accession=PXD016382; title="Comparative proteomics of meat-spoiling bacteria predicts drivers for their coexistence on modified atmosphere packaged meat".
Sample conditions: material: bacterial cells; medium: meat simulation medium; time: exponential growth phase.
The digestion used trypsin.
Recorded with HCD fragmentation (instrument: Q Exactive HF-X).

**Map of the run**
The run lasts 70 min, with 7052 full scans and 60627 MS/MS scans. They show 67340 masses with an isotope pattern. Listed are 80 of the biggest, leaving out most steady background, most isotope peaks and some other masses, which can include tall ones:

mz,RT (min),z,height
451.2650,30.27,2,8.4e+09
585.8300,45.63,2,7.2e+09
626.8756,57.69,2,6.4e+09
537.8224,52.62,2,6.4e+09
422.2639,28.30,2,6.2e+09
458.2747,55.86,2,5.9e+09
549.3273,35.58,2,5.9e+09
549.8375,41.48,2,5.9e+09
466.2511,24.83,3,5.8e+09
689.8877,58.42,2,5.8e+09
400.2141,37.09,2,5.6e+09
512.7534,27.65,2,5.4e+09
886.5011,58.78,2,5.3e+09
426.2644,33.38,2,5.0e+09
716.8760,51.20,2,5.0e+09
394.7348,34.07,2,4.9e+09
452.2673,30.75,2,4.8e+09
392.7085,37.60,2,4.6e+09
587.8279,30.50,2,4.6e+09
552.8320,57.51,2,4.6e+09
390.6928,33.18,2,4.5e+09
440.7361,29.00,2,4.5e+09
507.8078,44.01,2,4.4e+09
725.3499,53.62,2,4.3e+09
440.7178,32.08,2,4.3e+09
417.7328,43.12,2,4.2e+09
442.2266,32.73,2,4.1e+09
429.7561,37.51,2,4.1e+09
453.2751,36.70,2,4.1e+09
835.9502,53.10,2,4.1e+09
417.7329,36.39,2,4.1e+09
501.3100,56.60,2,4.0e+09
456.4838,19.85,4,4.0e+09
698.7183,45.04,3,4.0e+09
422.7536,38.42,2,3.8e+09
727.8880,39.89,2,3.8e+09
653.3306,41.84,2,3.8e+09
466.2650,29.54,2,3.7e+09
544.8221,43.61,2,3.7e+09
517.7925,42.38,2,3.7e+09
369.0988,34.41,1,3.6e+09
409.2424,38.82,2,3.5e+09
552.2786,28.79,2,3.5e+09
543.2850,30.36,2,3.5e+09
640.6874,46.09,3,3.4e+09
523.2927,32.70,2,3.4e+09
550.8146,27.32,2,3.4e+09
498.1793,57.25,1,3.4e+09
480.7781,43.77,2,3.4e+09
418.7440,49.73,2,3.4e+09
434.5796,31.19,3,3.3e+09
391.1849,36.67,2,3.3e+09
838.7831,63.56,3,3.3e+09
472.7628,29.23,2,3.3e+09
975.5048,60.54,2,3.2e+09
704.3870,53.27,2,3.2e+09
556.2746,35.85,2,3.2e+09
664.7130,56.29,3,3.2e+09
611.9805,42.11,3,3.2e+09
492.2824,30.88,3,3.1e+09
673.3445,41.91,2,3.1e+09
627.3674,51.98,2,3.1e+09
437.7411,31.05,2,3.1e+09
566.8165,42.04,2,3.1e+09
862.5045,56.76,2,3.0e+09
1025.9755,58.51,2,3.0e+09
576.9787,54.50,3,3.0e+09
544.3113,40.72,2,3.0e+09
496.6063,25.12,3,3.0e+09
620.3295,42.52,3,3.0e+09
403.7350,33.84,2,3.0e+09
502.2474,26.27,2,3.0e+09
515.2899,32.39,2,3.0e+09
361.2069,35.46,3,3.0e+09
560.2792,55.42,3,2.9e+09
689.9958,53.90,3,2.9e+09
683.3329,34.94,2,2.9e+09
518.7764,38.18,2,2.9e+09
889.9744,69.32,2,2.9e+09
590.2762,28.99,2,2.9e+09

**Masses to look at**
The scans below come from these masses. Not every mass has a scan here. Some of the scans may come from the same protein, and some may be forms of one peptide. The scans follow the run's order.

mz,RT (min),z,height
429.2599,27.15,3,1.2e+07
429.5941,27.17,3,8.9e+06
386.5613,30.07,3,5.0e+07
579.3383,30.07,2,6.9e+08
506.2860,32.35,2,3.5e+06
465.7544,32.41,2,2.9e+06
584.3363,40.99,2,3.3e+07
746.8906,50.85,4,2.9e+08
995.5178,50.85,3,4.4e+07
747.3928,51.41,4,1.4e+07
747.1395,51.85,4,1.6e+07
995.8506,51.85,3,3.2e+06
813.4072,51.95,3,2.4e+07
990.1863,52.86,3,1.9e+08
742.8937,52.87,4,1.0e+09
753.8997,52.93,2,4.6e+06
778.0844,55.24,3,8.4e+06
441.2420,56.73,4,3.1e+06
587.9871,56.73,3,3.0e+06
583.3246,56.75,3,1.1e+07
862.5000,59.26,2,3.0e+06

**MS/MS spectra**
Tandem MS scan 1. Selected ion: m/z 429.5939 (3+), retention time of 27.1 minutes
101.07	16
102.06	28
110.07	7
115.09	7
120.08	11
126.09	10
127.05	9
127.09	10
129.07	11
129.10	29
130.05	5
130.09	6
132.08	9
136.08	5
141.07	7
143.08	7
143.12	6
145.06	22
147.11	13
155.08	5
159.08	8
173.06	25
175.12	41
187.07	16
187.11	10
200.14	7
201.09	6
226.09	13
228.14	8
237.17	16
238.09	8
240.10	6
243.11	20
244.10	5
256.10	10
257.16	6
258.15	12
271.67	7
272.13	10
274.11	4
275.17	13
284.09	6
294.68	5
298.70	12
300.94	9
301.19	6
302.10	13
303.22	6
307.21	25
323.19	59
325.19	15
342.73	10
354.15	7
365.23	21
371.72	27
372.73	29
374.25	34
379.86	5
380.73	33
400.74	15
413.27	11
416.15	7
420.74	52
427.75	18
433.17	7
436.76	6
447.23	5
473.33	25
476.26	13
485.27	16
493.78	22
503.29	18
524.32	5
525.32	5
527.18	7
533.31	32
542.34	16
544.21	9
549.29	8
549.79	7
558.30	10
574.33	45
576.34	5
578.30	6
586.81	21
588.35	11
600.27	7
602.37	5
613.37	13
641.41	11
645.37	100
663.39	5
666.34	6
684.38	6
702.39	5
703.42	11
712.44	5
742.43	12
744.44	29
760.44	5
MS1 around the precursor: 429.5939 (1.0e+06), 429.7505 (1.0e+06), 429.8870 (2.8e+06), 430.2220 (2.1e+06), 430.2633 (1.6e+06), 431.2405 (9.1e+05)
Fragment ions:
y1 +K 147.11
y2 +Q 275.17
y4 +EV 503.29
y5 +A 574.33
b2 2+ +KK 129.10
b5 +VAD 542.34
b5 2+ 271.67
b6 +V 641.41
b7 +A 712.44
y1-NH3 130.09
y2-H2O 257.16
y2-NH3 258.15
b5-H2O 524.32
imm(Q) 101.07
imm(E) 102.06
Suggested sequence: KKVADVAAEVQK as its M+1 isotope (fairly confident, 90%)

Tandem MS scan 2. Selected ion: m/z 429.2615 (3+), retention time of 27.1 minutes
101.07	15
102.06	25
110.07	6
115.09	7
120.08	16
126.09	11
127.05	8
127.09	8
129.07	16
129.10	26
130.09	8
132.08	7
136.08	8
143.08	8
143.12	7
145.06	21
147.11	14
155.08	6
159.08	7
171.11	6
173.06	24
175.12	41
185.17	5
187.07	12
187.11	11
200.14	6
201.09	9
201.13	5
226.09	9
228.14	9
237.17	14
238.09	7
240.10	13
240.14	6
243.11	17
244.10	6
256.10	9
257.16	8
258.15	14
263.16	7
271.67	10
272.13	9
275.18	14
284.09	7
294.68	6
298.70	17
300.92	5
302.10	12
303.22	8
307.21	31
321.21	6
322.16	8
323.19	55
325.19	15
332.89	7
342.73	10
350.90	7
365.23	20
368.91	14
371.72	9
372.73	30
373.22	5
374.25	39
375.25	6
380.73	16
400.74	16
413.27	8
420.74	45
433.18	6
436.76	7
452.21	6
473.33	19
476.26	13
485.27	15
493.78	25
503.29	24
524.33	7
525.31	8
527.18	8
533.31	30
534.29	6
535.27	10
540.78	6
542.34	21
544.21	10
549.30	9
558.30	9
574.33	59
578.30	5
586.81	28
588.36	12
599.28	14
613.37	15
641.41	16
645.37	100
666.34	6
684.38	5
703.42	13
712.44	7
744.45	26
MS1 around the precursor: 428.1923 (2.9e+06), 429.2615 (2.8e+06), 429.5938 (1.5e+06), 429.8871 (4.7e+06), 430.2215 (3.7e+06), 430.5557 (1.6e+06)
Fragment ions:
y1 +K 147.11
y2 +Q 275.18
y4 +EV 503.29
y5 +A 574.33
b2 2+ +KK 129.10
b5 +VAD 542.34
b5 2+ 271.67
b6 +V 641.41
b6 2+ 321.21
b7 +A 712.44
y1-NH3 130.09
y2-H2O 257.16
y2-NH3 258.15
b5-H2O 524.33
b5-NH3 525.31
b5-NH3 2+ 263.16
imm(Q) 101.07
imm(E) 102.06
Suggested sequence: KKVADVAAEVQK (confident, 99%)
Probably co-isolated: NGENQVGDVAKR [z=3] - y1 175.12, y2 303.22, y4 473.33, y5 588.36, y6 645.37, y7 744.45

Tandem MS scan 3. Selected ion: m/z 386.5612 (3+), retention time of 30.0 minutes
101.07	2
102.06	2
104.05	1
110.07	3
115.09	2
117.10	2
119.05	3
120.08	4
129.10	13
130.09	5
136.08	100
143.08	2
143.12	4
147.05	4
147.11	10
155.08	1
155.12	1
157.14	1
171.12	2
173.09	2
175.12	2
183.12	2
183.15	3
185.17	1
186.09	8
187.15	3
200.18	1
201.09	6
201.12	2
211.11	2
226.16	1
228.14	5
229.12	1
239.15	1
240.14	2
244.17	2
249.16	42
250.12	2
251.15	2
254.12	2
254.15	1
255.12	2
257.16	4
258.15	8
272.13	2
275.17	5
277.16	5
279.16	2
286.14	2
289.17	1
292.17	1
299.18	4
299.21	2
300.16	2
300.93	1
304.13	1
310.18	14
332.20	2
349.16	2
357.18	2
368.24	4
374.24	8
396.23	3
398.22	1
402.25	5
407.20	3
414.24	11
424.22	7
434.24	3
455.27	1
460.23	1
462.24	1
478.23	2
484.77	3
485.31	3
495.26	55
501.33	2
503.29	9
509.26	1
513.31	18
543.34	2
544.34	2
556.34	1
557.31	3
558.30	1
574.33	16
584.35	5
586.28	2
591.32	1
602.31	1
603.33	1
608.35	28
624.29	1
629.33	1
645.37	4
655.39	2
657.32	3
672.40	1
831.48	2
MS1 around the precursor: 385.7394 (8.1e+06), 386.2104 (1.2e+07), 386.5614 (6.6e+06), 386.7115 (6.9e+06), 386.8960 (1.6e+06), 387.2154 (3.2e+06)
Compared with scan 2, this peptide measures about 128.10 Da lighter. Shared peaks include that scan's y1, y2, y4 and y5. Moved by the same mass: scan 2's b5 to 414.24 (b4 here), b6 to 513.31 (b5 here), b7 to 584.35 (b6 here).
Fragment ions:
y1 +K 147.11
y2 +Q 275.17
y3 +V 374.24
y4 +E 503.29
y5 +A 574.33
y6 +A 645.37
b3 +KVA 299.21
b4 +D 414.24
b5 +V 513.31
b6 +A 584.35
b7 +A 655.39
y1-H2O 129.10
y1-NH3 130.09
y2-H2O 257.16
y2-NH3 258.15
y5-NH3 557.31
b4-H2O 396.23
a2 200.18
a5 485.31
imm(Q) 101.07
imm(E) 102.06
Suggested sequence: KVADVAAEVQK (confident, 99%)
Probably co-isolated: RPGSMGAVINR [z=3] - y1 175.12, y2 289.17, b4 398.22, y3 402.25, b6 586.28, b7 657.32

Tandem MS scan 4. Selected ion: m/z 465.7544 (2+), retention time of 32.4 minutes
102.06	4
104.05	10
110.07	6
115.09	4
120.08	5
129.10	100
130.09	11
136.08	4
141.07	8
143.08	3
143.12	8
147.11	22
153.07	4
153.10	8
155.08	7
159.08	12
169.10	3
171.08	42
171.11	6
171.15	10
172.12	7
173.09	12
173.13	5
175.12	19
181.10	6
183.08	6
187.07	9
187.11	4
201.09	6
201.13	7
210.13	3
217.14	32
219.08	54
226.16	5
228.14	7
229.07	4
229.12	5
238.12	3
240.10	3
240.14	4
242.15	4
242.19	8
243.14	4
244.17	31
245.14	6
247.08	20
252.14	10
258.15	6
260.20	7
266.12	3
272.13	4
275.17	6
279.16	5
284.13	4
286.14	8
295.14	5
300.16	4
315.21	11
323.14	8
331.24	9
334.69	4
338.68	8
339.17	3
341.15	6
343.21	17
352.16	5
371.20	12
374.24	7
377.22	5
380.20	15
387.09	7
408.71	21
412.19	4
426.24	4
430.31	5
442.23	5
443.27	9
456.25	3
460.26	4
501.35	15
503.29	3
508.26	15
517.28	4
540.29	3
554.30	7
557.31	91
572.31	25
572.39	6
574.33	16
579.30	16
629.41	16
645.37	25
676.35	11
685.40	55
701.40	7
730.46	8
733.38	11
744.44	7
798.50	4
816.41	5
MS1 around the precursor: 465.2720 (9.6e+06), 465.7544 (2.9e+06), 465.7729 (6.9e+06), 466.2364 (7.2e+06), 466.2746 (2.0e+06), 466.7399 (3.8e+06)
Against scan 3, this peptide measures about 227.17 Da lighter. Shared peaks include that scan's y1, y2, y3, y4, y5 and y6. Moved by the same mass: that scan's b4 to 187.07 (b2 here), b5 to 286.14 (b3 here).
Fragment ions:
y1 +K 147.11
y2 +Q 275.17
y3 +V 374.24
y4 +E 503.29
y5 +A 574.33
y6 +A 645.37
y7 +V 744.44
b2 +AD 187.07
b3 +V 286.14
y1-H2O 129.10
y1-NH3 130.09
b4-H2O 339.17
a2 159.08
a3 258.15
imm(E) 102.06
Suggested sequence: ADVAAEVQK (fairly confident, 90%)

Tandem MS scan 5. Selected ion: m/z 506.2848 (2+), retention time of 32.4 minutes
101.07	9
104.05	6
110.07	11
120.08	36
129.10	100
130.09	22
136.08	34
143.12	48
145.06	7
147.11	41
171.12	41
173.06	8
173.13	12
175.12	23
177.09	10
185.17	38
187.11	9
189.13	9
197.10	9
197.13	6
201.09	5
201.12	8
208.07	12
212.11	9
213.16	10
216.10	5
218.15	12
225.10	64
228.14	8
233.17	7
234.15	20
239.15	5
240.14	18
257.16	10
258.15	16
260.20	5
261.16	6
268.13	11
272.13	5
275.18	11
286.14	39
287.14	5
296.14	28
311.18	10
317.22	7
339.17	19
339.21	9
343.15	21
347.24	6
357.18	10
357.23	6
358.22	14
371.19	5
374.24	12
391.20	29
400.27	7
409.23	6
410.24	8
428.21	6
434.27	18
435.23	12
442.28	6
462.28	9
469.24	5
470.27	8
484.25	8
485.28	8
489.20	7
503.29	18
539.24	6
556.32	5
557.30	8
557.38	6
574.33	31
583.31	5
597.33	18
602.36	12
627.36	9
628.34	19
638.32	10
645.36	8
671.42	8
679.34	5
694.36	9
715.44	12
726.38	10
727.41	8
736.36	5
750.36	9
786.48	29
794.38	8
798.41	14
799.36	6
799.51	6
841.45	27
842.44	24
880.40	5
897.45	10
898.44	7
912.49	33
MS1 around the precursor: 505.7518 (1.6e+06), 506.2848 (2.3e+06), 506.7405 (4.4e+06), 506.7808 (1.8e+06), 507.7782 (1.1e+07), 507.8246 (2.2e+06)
Fragment ions: nothing assigned
Suggested sequence: not identified

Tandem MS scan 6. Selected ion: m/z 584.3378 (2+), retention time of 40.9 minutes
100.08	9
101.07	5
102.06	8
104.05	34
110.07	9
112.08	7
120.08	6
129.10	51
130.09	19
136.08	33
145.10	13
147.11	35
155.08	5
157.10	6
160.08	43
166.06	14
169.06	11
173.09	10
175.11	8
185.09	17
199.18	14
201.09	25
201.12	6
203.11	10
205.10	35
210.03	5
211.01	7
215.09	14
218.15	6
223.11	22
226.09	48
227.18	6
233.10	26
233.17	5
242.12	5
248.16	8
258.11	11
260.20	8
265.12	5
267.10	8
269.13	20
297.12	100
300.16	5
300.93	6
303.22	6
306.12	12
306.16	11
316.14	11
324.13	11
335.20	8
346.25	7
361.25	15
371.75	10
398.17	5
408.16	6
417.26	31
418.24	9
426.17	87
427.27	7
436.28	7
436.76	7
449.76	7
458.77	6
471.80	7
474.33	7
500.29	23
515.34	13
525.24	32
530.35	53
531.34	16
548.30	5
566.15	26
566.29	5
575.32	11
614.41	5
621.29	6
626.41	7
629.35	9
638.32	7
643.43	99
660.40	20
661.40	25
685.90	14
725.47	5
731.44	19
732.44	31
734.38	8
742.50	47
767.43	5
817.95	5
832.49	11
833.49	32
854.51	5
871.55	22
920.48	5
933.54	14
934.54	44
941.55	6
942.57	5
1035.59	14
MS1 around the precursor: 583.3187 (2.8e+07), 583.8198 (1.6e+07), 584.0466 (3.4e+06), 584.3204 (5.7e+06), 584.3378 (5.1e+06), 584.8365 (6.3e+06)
Fragment ions:
y1 +K 147.11
y2 +R 303.22
y3 +N 417.26
y4 +I 530.35
y5 +L 643.43
y6 +V 742.50
y6 2+ 371.75
y7 +E 871.55
y7 2+ 436.28
y8 2+ +A 471.80
b2 +AN(-nh3) 169.06
b3 +G 226.09
b4 +A 297.12
b5 +E 426.17
b6 +V 525.24
b7 +L 638.32
y1-H2O 129.10
y1-NH3 130.09
y5-NH3 626.41
y6-NH3 725.47
y7-H2O 2+ 427.27
b5-H2O 408.16
b7-NH3 621.29
b8-NH3 734.38
a4 269.13
a5 398.17
precursor-H2O 2+ 575.32
AE-CO internal 173.09
LI-CO internal 199.18
AE internal 201.09
LI internal 227.18
GAE internal 258.11
AEV internal 300.16
imm(E) 102.06
Suggested sequence: AN(-nh3)GAEVLINRK (leaning, 70%); else other (doubtful, 30%)

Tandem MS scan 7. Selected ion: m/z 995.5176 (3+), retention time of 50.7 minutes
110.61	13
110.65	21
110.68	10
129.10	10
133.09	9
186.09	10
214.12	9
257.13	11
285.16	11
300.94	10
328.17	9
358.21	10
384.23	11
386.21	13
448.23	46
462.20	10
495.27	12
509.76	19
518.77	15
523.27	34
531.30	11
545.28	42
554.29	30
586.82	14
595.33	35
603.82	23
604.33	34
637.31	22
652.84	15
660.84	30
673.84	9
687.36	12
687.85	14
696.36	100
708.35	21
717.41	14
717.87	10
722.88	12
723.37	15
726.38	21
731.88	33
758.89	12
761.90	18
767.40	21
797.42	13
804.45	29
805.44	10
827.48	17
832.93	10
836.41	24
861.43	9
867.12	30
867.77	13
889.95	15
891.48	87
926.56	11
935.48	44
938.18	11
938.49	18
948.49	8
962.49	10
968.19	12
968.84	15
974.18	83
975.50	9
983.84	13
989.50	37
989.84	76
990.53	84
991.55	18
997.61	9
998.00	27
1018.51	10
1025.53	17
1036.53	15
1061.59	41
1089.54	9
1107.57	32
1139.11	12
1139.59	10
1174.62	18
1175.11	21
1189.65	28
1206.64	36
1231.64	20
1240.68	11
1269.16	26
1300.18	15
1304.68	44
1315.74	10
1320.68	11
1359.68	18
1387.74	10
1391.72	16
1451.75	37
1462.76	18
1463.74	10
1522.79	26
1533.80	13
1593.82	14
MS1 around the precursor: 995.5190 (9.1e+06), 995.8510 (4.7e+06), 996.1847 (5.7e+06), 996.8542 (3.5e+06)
Fragment ions:
y4 448.23
y5 +R 604.33
y6 +L 717.41
y7 +S 804.45
y8 +S 891.48
y10 +AV 1061.59
y10 2+ 531.30
y11 +Q 1189.65
y11 2+ 595.33
y12 +D 1304.68
y12 2+ 652.84
y13 +F 1451.75
y13 2+ 726.38
y14 +A 1522.79
y14 2+ 761.90
y15 +A 1593.82
y15 2+ 797.42
y16 2+ +A 832.93
y17 2+ +N 889.95
y20 2+ +TAV 1025.53
y22 2+ +QV 1139.11
y23 2+ +A 1174.62
y24 2+ +N 1231.64
y25 2+ +H 1300.18
b5 386.21
b6 +H 523.27
b7 +N 637.31
b8 +A 708.35
b9 +Q 836.41
b10 +V 935.48
b11 +T 1036.53
b11 2+ 518.77
b12 +A 1107.57
b12 2+ 554.29
b13 +V 1206.64
b13 2+ 603.82
b14 +N 1320.68
b14 2+ 660.84
b15 +A 1391.72
b15 2+ 696.36
b16 +A 1462.76
b16 2+ 731.88
b17 +A 1533.80
b17 2+ 767.40
b21 2+ 998.00
b26 2+ 1269.16
y1-H2O 129.10
y4-CH4SO 384.23
y8-CH4SO 827.48
y11-NH3 2+ 586.82
y12-CH4SO 1240.68
y13-NH3 2+ 717.87
b11-H2O 1018.51
b11-H2O 2+ 509.76
b12-H2O 2+ 545.28
b15-H2O 2+ 687.36
b15-NH3 2+ 687.85
b16-H2O 2+ 722.88
b16-NH3 2+ 723.37
b17-NH3 2+ 758.89
a5 358.21
a6 495.27
precursor-CH4SO 3+ 974.18
precursor-NH3 3+ 989.84
NA internal 186.09
VN internal 214.12
NAA internal 257.13
AVN internal 285.16
NAAA internal 328.17
AFDQ internal 462.20
Suggested sequence: ATGGVHNAQVTAVNAAAFDQAVSSLRPM(ox)GK (confident, 99%)

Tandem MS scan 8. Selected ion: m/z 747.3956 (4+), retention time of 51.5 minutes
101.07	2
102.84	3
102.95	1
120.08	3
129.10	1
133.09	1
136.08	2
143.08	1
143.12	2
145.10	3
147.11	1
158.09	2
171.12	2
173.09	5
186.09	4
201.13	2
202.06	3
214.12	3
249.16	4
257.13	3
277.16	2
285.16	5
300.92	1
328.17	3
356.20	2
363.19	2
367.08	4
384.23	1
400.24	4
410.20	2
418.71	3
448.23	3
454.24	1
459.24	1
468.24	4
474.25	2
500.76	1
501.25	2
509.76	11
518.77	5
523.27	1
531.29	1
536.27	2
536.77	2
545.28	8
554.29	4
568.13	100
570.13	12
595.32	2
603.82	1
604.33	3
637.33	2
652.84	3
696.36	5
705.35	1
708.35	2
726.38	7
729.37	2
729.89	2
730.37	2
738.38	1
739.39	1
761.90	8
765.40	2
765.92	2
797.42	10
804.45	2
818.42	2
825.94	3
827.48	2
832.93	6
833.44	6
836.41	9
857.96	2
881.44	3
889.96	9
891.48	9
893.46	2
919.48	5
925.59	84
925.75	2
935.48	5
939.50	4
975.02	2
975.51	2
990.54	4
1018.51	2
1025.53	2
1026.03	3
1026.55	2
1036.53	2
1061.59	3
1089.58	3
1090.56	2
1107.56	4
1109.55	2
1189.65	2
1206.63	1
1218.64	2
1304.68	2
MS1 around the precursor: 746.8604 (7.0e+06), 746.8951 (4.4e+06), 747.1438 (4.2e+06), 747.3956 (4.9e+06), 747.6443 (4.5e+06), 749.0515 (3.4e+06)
Fragment ions:
y1 +K 147.11
y4 +PM(ox)G 448.23
y5 +R 604.33
y7 +SL 804.45
y8 +S 891.48
y9 +V 990.54
y10 +A 1061.59
y11 +Q 1189.65
y11 2+ 595.32
y12 +D 1304.68
y12 2+ 652.84
y13 2+ +F 726.38
y14 2+ +A 761.90
y15 2+ +A 797.42
y16 2+ +A 832.93
y17 2+ +N 889.96
y18 2+ +V 939.50
y19 2+ +A 975.02
y20 2+ +T 1025.53
b2 +AT 173.09
b6 523.27
b8 +NA 708.35
b9 +Q 836.41
b9 2+ 418.71
b10 +V 935.48
b10 2+ 468.24
b11 +T 1036.53
b11 2+ 518.77
b12 +A 1107.56
b12 2+ 554.29
b13 +V 1206.63
b13 2+ 603.82
b15 2+ +NA 696.36
y1-H2O 129.10
y4-CH4SO 384.23
y8-CH4SO 827.48
y14-CH4SO 2+ 729.89
y17-CH4SO 2+ 857.96
y17-NH3 2+ 881.44
b9-NH3 2+ 410.20
b10-H2O 2+ 459.24
b11-H2O 1018.51
b11-H2O 2+ 509.76
b12-H2O 2+ 545.28
a2 145.10
GGV internal 214.12
NAA internal 257.13
AVN internal 285.16
NAAA internal 328.17
AVNA internal 356.20
imm(Q) 101.07
imm(F) 120.08
y16 2+ M+1 833.44
y20 2+ M+1 1026.03
Suggested sequence: ATGGVHNAQVTAVNAAAFDQAVSSLRPM(ox)GK as its M+2 isotope (confident, 98%)

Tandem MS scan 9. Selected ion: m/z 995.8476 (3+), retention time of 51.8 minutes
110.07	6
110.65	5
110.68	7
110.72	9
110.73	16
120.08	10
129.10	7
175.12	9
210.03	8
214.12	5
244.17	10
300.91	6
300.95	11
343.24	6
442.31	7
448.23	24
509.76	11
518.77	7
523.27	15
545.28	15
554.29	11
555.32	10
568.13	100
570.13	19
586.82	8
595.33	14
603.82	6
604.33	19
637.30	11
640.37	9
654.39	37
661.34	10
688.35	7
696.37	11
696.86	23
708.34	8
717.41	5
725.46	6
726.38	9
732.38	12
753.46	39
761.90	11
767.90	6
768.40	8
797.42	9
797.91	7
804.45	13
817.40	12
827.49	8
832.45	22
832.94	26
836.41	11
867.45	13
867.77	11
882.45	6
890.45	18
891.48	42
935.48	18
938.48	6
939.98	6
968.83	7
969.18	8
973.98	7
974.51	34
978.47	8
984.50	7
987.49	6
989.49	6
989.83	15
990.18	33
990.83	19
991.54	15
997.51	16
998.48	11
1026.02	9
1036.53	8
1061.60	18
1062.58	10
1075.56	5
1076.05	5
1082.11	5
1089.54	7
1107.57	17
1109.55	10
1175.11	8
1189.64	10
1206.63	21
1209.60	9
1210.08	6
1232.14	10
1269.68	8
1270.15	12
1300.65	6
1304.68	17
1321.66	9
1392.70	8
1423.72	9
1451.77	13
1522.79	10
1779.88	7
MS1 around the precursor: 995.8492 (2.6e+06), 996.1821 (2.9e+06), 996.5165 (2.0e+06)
Against scan 7, this peptide measures about 0.99 Da heavier. Recurring here: scan 7's y11 2+, y12, y13, y13 2+, y14, y14 2+, y15 2+ and y16 2+. Moved by the same mass, divided by the ion's charge: scan 7's b14 to 1321.66, b14 2+ to 661.34, b15 to 1392.70, b15 2+ to 696.86, b16 2+ to 732.38.
Fragment ions:
y4 448.23
y5 +R 604.33
y6 +L 717.41
y7 +S 804.45
y8 +S 891.48
y10 +AV 1061.60
y11 +Q 1189.64
y11 2+ 595.33
y12 +D 1304.68
y13 +F 1451.77
y13 2+ 726.38
y14 +A 1522.79
y14 2+ 761.90
y15 2+ +A 797.42
y16 2+ +A 832.94
y17 +N(deam) 1779.88
y17 2+ 890.45
y18 2+ +V 939.98
y20 2+ +TA 1026.02
y21 2+ +V 1075.56
y23 2+ +AQ 1175.11
y24 2+ +N 1232.14
y25 2+ +H 1300.65
y28 3+ +GGV 938.48
b6 523.27
b7 +N 637.30
b9 +AQ 836.41
b10 +V 935.48
b11 +T 1036.53
b11 2+ 518.77
b12 +A 1107.57
b12 2+ 554.29
b13 +V 1206.63
b13 2+ 603.82
b14 +N(deam) 1321.66
b14 2+ 661.34
b15 +A 1392.70
b15 2+ 696.86
b16 2+ +A 732.38
b17 2+ +A 767.90
b21 2+ 998.48
b26 2+ 1269.68
y1-H2O 129.10
y8-CH4SO 827.49
y11-NH3 2+ 586.82
b11-H2O 2+ 509.76
b12-H2O 1089.54
b12-H2O 2+ 545.28
b15-NH3 2+ 688.35
b21-H2O 2+ 989.49
precursor-CH4SO 3+ 974.51
precursor-H2O 3+ 989.83
precursor-NH3 3+ 990.18
GGV internal 214.12
imm(H) 110.07
imm(F) 120.08
b17 2+ M+1 768.40
Suggested sequence: ATGGVHNAQVTAVN(deam)AAAFDQAVSSLRPM(ox)GK (fairly confident, 95%)

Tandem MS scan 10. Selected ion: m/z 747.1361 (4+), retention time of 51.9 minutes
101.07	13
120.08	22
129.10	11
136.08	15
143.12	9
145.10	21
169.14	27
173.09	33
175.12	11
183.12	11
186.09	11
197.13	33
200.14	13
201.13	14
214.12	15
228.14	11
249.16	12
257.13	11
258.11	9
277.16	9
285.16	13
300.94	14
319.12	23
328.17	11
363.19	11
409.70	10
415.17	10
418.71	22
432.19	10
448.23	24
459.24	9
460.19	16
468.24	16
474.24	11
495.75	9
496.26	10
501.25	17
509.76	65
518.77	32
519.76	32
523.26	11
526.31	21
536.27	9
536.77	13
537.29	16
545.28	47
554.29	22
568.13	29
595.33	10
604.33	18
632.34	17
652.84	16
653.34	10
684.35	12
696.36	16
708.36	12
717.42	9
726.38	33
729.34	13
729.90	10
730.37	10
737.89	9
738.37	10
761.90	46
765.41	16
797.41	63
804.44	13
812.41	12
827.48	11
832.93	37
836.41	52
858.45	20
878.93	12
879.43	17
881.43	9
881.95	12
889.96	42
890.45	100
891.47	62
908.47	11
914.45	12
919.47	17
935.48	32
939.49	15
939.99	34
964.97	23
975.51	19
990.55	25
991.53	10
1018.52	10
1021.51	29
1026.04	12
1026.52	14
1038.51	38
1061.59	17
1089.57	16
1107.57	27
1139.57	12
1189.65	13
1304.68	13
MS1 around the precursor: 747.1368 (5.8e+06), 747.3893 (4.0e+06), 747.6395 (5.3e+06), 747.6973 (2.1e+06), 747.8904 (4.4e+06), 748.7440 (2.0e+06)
The same neutral mass as scan 9, in a different charge state and at about the same time. The peaks in common include that scan's y12, y13 2+, y14 2+, y15 2+, y16 2+, y17 2+, y18 2+ and y20 2+.
Fragment ions:
y4 448.23
y5 +R 604.33
y6 +L 717.42
y7 +S 804.44
y9 +VS 990.55
y10 +A 1061.59
y11 +Q 1189.65
y11 2+ 595.33
y12 +D 1304.68
y12 2+ 652.84
y13 2+ +F 726.38
y14 2+ +A 761.90
y15 2+ +A 797.41
y16 2+ +A 832.93
y17 2+ +N(deam) 890.45
y18 2+ +V 939.99
y19 2+ +A 975.51
y20 2+ +T 1026.04
y20 3+ 684.35
y27 3+ 919.47
b2 +AT 173.09
b6 523.26
b8 +NA 708.36
b9 +Q 836.41
b9 2+ 418.71
b10 +V 935.48
b10 2+ 468.24
b11 2+ +T 518.77
b12 +A 1107.57
b12 2+ 554.29
y1-H2O 129.10
y8-CH4SO 827.48
y14-CH4SO 2+ 729.90
y17-CH4SO 2+ 858.45
y17-H2O 2+ 881.43
b9-H2O 2+ 409.70
b10-H2O 2+ 459.24
b11-H2O 1018.52
b11-H2O 2+ 509.76
b12-H2O 2+ 545.28
a2 145.10
VT-H2O internal 183.12
NA internal 186.09
QV-CO internal 200.14
VT internal 201.13
GGV internal 214.12
QV internal 228.14
N(deam)AA internal 258.11
imm(Q) 101.07
imm(F) 120.08
Suggested sequence: ATGGVHNAQVTAVN(deam)AAAFDQAVSSLRPM(ox)GK (fairly confident, 85%); else ATGGVHNAQVTAVNAAAFDQAVSSLRPM(ox)GK as its M+1 isotope (doubtful, 10%)
A deamidated peptide is hard to tell from a heavier isotope of the unmodified one.

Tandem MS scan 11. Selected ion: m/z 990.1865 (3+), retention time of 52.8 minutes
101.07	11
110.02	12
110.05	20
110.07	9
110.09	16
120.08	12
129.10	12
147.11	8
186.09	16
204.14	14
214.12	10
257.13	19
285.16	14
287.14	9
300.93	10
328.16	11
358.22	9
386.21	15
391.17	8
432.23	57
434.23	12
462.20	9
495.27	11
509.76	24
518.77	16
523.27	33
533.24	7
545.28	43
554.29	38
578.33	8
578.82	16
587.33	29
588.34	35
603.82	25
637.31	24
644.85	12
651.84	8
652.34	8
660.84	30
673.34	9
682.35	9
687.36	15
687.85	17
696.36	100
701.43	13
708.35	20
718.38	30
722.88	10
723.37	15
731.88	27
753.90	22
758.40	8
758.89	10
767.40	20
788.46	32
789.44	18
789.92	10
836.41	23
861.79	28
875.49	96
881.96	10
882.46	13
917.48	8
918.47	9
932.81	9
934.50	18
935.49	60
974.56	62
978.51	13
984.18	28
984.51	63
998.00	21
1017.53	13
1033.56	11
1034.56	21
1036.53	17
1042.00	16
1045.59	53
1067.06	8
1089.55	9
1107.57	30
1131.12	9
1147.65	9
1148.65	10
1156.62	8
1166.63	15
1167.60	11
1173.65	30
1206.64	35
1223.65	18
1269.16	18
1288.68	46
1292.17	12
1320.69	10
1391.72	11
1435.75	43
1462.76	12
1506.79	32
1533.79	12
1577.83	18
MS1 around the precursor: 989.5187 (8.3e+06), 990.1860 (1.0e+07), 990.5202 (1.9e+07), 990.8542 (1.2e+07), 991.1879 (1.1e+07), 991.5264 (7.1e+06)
Relative to scan 7, the neutral mass is about 15.99 Da lighter. Shared peaks include scan 7's b15, b15 2+, b16, b16 2+, b17, b17 2+, b21 2+ and b26 2+. Moved by the same mass: scan 7's y4 to 432.23, y5 to 588.34, y7 to 788.46, y8 to 875.49, y10 to 1045.59.
Fragment ions:
y1 +K 147.11
y2 +G 204.14
y4 +PM 432.23
y5 +R 588.34
y7 +SL 788.46
y8 +S 875.49
y9 +V 974.56
y10 +A 1045.59
y11 +Q 1173.65
y11 2+ 587.33
y12 +D 1288.68
y12 2+ 644.85
y13 +F 1435.75
y13 2+ 718.38
y14 +A 1506.79
y14 2+ 753.90
y15 +A 1577.83
y17 2+ +NA 881.96
y20 2+ +TAV 1017.53
y21 2+ +V 1067.06
y23 2+ +AQ 1166.63
y24 2+ +N 1223.65
y25 2+ +H 1292.17
b4 287.14
b5 +V 386.21
b6 +H 523.27
b7 +N 637.31
b8 +A 708.35
b9 +Q 836.41
b10 +V 935.49
b11 +T 1036.53
b11 2+ 518.77
b12 +A 1107.57
b12 2+ 554.29
b13 +V 1206.64
b13 2+ 603.82
b14 +N 1320.69
b14 2+ 660.84
b15 +A 1391.72
b15 2+ 696.36
b16 +A 1462.76
b16 2+ 731.88
b17 +A 1533.79
b17 2+ 767.40
b21 2+ 998.00
b26 2+ 1269.16
y1-H2O 129.10
y11-NH3 1156.62
y11-H2O 2+ 578.33
y11-NH3 2+ 578.82
b11-H2O 2+ 509.76
b12-H2O 1089.55
b12-H2O 2+ 545.28
b14-H2O 2+ 651.84
b14-NH3 2+ 652.34
b15-H2O 2+ 687.36
b15-NH3 2+ 687.85
b16-H2O 2+ 722.88
b16-NH3 2+ 723.37
b17-H2O 2+ 758.40
b17-NH3 2+ 758.89
a6 495.27
precursor-H2O 3+ 984.18
precursor-NH3 3+ 984.51
NA internal 186.09
VN internal 214.12
AVN internal 285.16
NAAA internal 328.16
FDQ internal 391.17
AFDQ internal 462.20
imm(Q) 101.07
imm(H) 110.07
imm(F) 120.08
y17 2+ M+1 882.46
Suggested sequence: ATGGVHNAQVTAVNAAAFDQAVSSLRPMGK (confident, 99%)
Probably co-isolated: AGQTLNDMIVGTTQITGEK [z=2] - b3 257.13, y4 434.23, y9 934.50, y10 1033.56

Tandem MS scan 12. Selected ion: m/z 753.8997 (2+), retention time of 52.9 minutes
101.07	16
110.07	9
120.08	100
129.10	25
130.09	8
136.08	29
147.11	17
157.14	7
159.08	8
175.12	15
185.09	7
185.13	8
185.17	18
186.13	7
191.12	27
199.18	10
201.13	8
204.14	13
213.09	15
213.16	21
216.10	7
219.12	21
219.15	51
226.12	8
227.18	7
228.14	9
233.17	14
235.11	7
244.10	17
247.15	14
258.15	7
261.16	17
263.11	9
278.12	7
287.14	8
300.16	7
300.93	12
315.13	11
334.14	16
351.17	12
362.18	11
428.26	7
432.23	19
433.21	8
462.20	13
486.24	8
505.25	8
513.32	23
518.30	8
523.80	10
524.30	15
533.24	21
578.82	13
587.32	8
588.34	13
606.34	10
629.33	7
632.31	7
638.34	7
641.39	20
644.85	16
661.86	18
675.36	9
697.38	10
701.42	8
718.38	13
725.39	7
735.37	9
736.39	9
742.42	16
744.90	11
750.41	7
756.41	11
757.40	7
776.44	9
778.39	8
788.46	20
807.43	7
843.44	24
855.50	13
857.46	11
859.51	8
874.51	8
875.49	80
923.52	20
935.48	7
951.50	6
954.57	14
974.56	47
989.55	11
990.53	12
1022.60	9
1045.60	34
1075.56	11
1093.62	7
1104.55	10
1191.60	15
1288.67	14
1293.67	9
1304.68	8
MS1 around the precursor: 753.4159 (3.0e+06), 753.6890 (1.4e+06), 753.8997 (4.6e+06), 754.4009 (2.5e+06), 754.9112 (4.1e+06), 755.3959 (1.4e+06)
Against scan 11, this peptide measures about 1461.75 Da lighter. Shared peaks include scan 11's y5, y7, y8, y9, y10, y12, y12 2+ and y13 2+.
Fragment ions:
y1 +K 147.11
y2 +G 204.14
y4 +PM 432.23
y5 +R 588.34
y6 +L 701.42
y7 +S 788.46
y8 +S 875.49
y9 +V 974.56
y10 +A 1045.60
y12 +DQ 1288.67
y12 2+ 644.85
y13 2+ +F 718.38
b2 +AF 219.12
b3 +D 334.14
b4 +Q 462.20
b5 +A 533.24
b6 +V 632.31
b10 1075.56
y1-H2O 129.10
y1-NH3 130.09
y2-H2O 186.13
y11-NH3 2+ 578.82
a2 191.12
a5 505.25
precursor-H2O 2+ 744.90
AVS internal 258.15
DQA internal 315.13
imm(Q) 101.07
imm(F) 120.08
Suggested sequence: AFDQAVSSLRPMGK (confident, 99%)

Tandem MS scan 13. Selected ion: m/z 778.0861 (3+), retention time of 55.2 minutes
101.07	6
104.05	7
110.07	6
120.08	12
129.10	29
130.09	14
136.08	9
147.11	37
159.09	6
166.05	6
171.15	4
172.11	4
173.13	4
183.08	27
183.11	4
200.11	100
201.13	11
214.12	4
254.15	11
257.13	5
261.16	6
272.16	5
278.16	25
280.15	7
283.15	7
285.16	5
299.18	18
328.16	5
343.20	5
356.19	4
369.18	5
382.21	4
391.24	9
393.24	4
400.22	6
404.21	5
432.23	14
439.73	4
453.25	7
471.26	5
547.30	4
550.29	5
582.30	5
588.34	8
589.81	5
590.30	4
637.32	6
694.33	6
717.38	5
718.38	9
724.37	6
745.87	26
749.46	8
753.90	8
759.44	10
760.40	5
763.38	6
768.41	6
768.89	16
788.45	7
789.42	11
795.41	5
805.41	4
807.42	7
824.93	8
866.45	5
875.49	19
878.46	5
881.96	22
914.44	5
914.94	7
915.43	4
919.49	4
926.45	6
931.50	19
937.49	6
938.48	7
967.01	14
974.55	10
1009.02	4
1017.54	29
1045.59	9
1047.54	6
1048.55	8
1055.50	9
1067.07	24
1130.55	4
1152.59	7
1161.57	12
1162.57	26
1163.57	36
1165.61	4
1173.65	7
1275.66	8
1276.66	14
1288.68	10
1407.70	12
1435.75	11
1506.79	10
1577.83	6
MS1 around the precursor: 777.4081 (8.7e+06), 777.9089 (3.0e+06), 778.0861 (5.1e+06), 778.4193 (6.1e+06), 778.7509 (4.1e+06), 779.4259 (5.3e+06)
Relative to scan 11, the neutral mass is about 636.30 Da lighter. The peaks in common include scan 11's y13, y13 2+, y14, y14 2+, y15, y17 2+, y20 2+ and y21 2+. Moved by the same mass: scan 11's b9 to 200.11 (b2 here), b11 to 400.22 (b4 here), b12 to 471.26 (b5 here).
Fragment ions:
y1 +K 147.11
y4 +PMG 432.23
y5 +R 588.34
y7 +SL 788.45
y8 +S 875.49
y9 +V 974.55
y10 +A 1045.59
y11 +Q 1173.65
y12 +D 1288.68
y13 +F 1435.75
y13 2+ 718.38
y14 +A 1506.79
y14 2+ 753.90
y15 +A 1577.83
y15 2+ 789.42
y16 2+ +A 824.93
y17 2+ +N 881.96
y18 2+ +V 931.50
y19 2+ +A 967.01
y20 2+ +T 1017.54
y21 2+ +V 1067.07
b2 +AQ 200.11
b3 +V 299.18
b4 +T 400.22
b5 +A 471.26
y1-H2O 129.10
y1-NH3 130.09
y20-NH3 2+ 1009.02
b2-NH3 183.08
b4-H2O 382.21
b5-H2O 453.25
a2 172.11
VT-CO internal 173.13
VT-H2O internal 183.11
VT internal 201.13
VN internal 214.12
VTA-H2O internal 254.15
NAA internal 257.13
VTA internal 272.16
AVN internal 285.16
NAAA internal 328.16
AVNA internal 356.19
imm(Q) 101.07
imm(M) 104.05
imm(F) 120.08
Suggested sequence: AQVTAVNAAAFDQAVSSLRPMGK (confident, 98%)

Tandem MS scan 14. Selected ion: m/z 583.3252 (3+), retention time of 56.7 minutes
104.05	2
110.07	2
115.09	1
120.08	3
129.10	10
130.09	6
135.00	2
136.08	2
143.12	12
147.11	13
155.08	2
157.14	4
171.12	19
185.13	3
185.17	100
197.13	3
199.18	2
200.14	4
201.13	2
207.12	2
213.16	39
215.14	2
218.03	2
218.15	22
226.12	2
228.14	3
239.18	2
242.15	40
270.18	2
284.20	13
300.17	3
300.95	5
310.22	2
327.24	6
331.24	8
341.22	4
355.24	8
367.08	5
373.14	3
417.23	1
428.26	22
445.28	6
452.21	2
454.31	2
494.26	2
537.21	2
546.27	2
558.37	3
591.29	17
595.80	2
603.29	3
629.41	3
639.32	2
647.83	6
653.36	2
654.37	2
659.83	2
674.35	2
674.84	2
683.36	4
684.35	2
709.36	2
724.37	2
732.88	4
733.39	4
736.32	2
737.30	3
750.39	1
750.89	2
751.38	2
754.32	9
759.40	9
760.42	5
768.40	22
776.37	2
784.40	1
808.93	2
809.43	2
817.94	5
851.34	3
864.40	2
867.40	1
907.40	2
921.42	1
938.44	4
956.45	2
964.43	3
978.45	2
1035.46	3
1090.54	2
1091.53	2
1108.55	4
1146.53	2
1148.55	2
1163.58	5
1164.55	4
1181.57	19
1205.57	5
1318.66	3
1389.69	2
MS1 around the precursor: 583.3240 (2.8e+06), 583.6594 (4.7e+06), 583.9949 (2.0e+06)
Fragment ions:
y1 +K 147.11
y2 +A 218.15
y3 +I 331.24
y4 +N 445.28
y5 +L 558.37
y6 +A 629.41
y9 +GD(al)M 956.45
y11 +PQ 1181.57
y11 2+ 591.29
y12 2+ +L 647.83
y13 2+ +A 683.36
y14 2+ +V 732.88
y15 2+ +A 768.40
y16 2+ +V 817.94
b2 +LV 213.16
b3 +A 284.20
b5 +VA 454.31
y1-H2O 129.10
y1-NH3 130.09
y2-H2O 200.14
y2-NH3 201.13
y4-NH3 428.26
y11-NH3 1164.55
y12-NH3 2+ 639.32
y13-H2O 2+ 674.35
y13-NH3 2+ 674.84
y14-NH3 2+ 724.37
y15-H2O 2+ 759.40
y16-H2O 2+ 808.93
y16-NH3 2+ 809.43
a2 185.17
VA-CO internal 143.12
AL-CO internal 157.14
VA internal 171.12
AL internal 185.13
PQ internal 226.12
LN internal 228.14
AVA internal 242.15
VAV internal 270.18
LNI internal 341.22
AVAL internal 355.24
imm(M) 104.05
y14 2+ M+1 733.39
Suggested sequence: LVAVALPQGDMALNIAK with an aluminium ion in place of three protons (+23.958 Da); the site is not settled (fairly confident, 90%)

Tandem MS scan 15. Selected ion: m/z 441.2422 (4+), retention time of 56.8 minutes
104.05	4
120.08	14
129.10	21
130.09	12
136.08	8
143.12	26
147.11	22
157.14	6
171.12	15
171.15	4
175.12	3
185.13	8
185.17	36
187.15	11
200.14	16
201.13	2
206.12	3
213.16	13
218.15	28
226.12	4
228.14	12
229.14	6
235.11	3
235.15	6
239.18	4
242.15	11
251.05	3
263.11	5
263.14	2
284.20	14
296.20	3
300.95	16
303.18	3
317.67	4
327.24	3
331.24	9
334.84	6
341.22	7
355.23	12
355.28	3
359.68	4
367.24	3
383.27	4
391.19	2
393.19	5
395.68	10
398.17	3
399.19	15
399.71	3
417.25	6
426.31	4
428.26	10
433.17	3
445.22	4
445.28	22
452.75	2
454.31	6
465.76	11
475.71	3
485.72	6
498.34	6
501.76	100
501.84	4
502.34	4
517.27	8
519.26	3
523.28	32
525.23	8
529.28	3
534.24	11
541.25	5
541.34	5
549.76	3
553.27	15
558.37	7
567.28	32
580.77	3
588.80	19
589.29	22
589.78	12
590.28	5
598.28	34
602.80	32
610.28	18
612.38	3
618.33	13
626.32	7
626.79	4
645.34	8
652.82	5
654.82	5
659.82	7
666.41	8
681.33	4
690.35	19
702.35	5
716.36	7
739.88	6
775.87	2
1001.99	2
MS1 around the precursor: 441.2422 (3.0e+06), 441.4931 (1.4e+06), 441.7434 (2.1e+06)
Compared with scan 14, the neutral mass is about 13.99 Da heavier. Shared peaks include that scan's b2, b3, b5, y1, y2, y3, y4 and y5. Shifted by that mass, divided by the ion's charge: scan 14's y11 2+ to 598.28, y12 2+ to 654.82, y13 2+ to 690.35, y14 2+ to 739.88.
Fragment ions:
y1 +K 147.11
y2 +A 218.15
y3 +I 331.24
y4 +N 445.28
y5 +L 558.37
y9 2+ 485.72
y10 2+ +Q 549.76
y11 2+ +P 598.28
y12 2+ +L 654.82
y13 2+ +A 690.35
y14 2+ +V 739.88
b2 +LV 213.16
b3 +A 284.20
b4 +V 383.27
b5 +A 454.31
y1-H2O 129.10
y1-NH3 130.09
y2-H2O 200.14
y2-NH3 201.13
y4-NH3 428.26
y5-NH3 541.34
y6-NH3 612.38
y10-NH3 2+ 541.25
y13-H2O 2+ 681.33
a2 185.17
a5 426.31
AVA internal 242.15
LNI internal 341.22
imm(M) 104.05
Suggested sequence: LVAVALPQGDMALNIAK with a calcium ion in place of two protons (+37.947 Da) (unlocalised) (fairly confident, 90%)

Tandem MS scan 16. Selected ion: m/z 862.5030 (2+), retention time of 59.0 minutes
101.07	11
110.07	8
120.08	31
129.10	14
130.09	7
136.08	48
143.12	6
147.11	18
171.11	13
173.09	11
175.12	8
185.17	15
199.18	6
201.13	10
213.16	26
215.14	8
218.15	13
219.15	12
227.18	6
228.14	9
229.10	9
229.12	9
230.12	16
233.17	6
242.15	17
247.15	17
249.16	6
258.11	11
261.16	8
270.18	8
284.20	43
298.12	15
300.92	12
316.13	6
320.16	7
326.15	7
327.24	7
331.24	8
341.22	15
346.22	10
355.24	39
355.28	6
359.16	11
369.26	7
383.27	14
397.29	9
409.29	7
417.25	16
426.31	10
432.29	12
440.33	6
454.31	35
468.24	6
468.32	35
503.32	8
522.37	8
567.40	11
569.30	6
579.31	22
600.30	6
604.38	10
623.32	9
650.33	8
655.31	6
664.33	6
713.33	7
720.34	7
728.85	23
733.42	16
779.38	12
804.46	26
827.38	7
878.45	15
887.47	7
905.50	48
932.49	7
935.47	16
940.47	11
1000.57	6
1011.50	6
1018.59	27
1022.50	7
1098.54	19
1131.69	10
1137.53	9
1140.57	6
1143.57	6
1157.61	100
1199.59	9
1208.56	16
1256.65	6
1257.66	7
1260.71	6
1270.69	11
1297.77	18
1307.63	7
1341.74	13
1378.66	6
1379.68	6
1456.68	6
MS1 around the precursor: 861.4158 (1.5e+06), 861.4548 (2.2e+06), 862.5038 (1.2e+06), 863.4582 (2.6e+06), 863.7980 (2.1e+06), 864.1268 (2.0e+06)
Compared with scan 14, this peptide measures about 23.96 Da lighter. Recurring here: that scan's b2, b3, b5, y1, y2 and y3. Shifted by that mass, divided by the ion's charge: scan 14's y9 to 932.49, y11 to 1157.61, y11 2+ to 579.31.
Fragment ions:
y1 +K 147.11
y2 +A 218.15
y3 +I 331.24
y9 932.49
y11 +PQ 1157.61
y11 2+ 579.31
y12 +L 1270.69
y13 +A 1341.74
b2 +LV 213.16
b3 +A 284.20
b4 +V 383.27
b5 +A 454.31
b6 +L 567.40
y1-H2O 129.10
y1-NH3 130.09
y2-NH3 201.13
a2 185.17
a4 355.28
a5 426.31
AVA internal 242.15
VAV internal 270.18
LNI internal 341.22
AVAL internal 355.24
imm(Q) 101.07
Suggested sequence: LVAVALPQGDMALNIAK (confident, 99%)
Probably co-isolated: STHPNIEVGYTQELLTAETATLAK [z=3] - b3 326.15, y4 432.29, y5 503.32, y6 604.38, b6 650.33, y7 733.42, b7 779.38, y8 804.46, b8 878.45, y9 905.50, b9 935.47, y10 1018.59, b10 1098.54, b11 1199.59

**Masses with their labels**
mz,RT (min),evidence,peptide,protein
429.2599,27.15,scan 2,KKVADVAAEVQK,adhP
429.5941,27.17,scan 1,KKVADVAAEVQK as its M+1 isotope,adhP
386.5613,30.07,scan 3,KVADVAAEVQK,adhP
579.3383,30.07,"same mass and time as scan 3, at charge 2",KVADVAAEVQK,adhP
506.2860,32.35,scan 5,unknown,-
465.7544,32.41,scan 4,ADVAAEVQK,adhP
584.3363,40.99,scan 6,AN(-nh3)GAEVLINRK (uncertain),"adhP, if the peptide is right"
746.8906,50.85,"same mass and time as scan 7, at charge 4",ATGGVHNAQVTAVNAAAFDQAVSSLRPM(ox)GK,adhP
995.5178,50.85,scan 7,ATGGVHNAQVTAVNAAAFDQAVSSLRPM(ox)GK,adhP
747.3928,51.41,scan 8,ATGGVHNAQVTAVNAAAFDQAVSSLRPM(ox)GK as its M+2 isotope,adhP
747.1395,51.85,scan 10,ATGGVHNAQVTAVN(deam)AAAFDQAVSSLRPM(ox)GK,adhP
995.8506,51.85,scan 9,ATGGVHNAQVTAVN(deam)AAAFDQAVSSLRPM(ox)GK,adhP
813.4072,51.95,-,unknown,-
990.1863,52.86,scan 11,ATGGVHNAQVTAVNAAAFDQAVSSLRPMGK,adhP
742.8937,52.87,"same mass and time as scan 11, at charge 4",ATGGVHNAQVTAVNAAAFDQAVSSLRPMGK,adhP
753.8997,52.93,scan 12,AFDQAVSSLRPMGK,adhP
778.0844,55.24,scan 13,AQVTAVNAAAFDQAVSSLRPMGK,adhP
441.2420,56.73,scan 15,"LVAVALPQGDMALNIAK and a calcium ion in place of two protons (+37.947 Da), position not fixed by the fragments",adhP
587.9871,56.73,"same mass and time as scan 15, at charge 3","LVAVALPQGDMALNIAK, carrying a calcium ion in place of two protons (+37.947 Da) at an undetermined site",adhP
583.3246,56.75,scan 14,"LVAVALPQGDMALNIAK plus an aluminium ion in place of three protons (+23.958 Da), site not determined",adhP
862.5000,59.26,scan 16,LVAVALPQGDMALNIAK,adhP

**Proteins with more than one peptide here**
- Scans 1, 2, 3, 4, 7, 8, 9, 10, 11, 12, 13, 14, 15 and 16: 7 peptides of Alcohol dehydrogenase (adhP, A0AB35G155). These scans cover residues 227-285 of its 351 residues. Scan 6 may belong here too.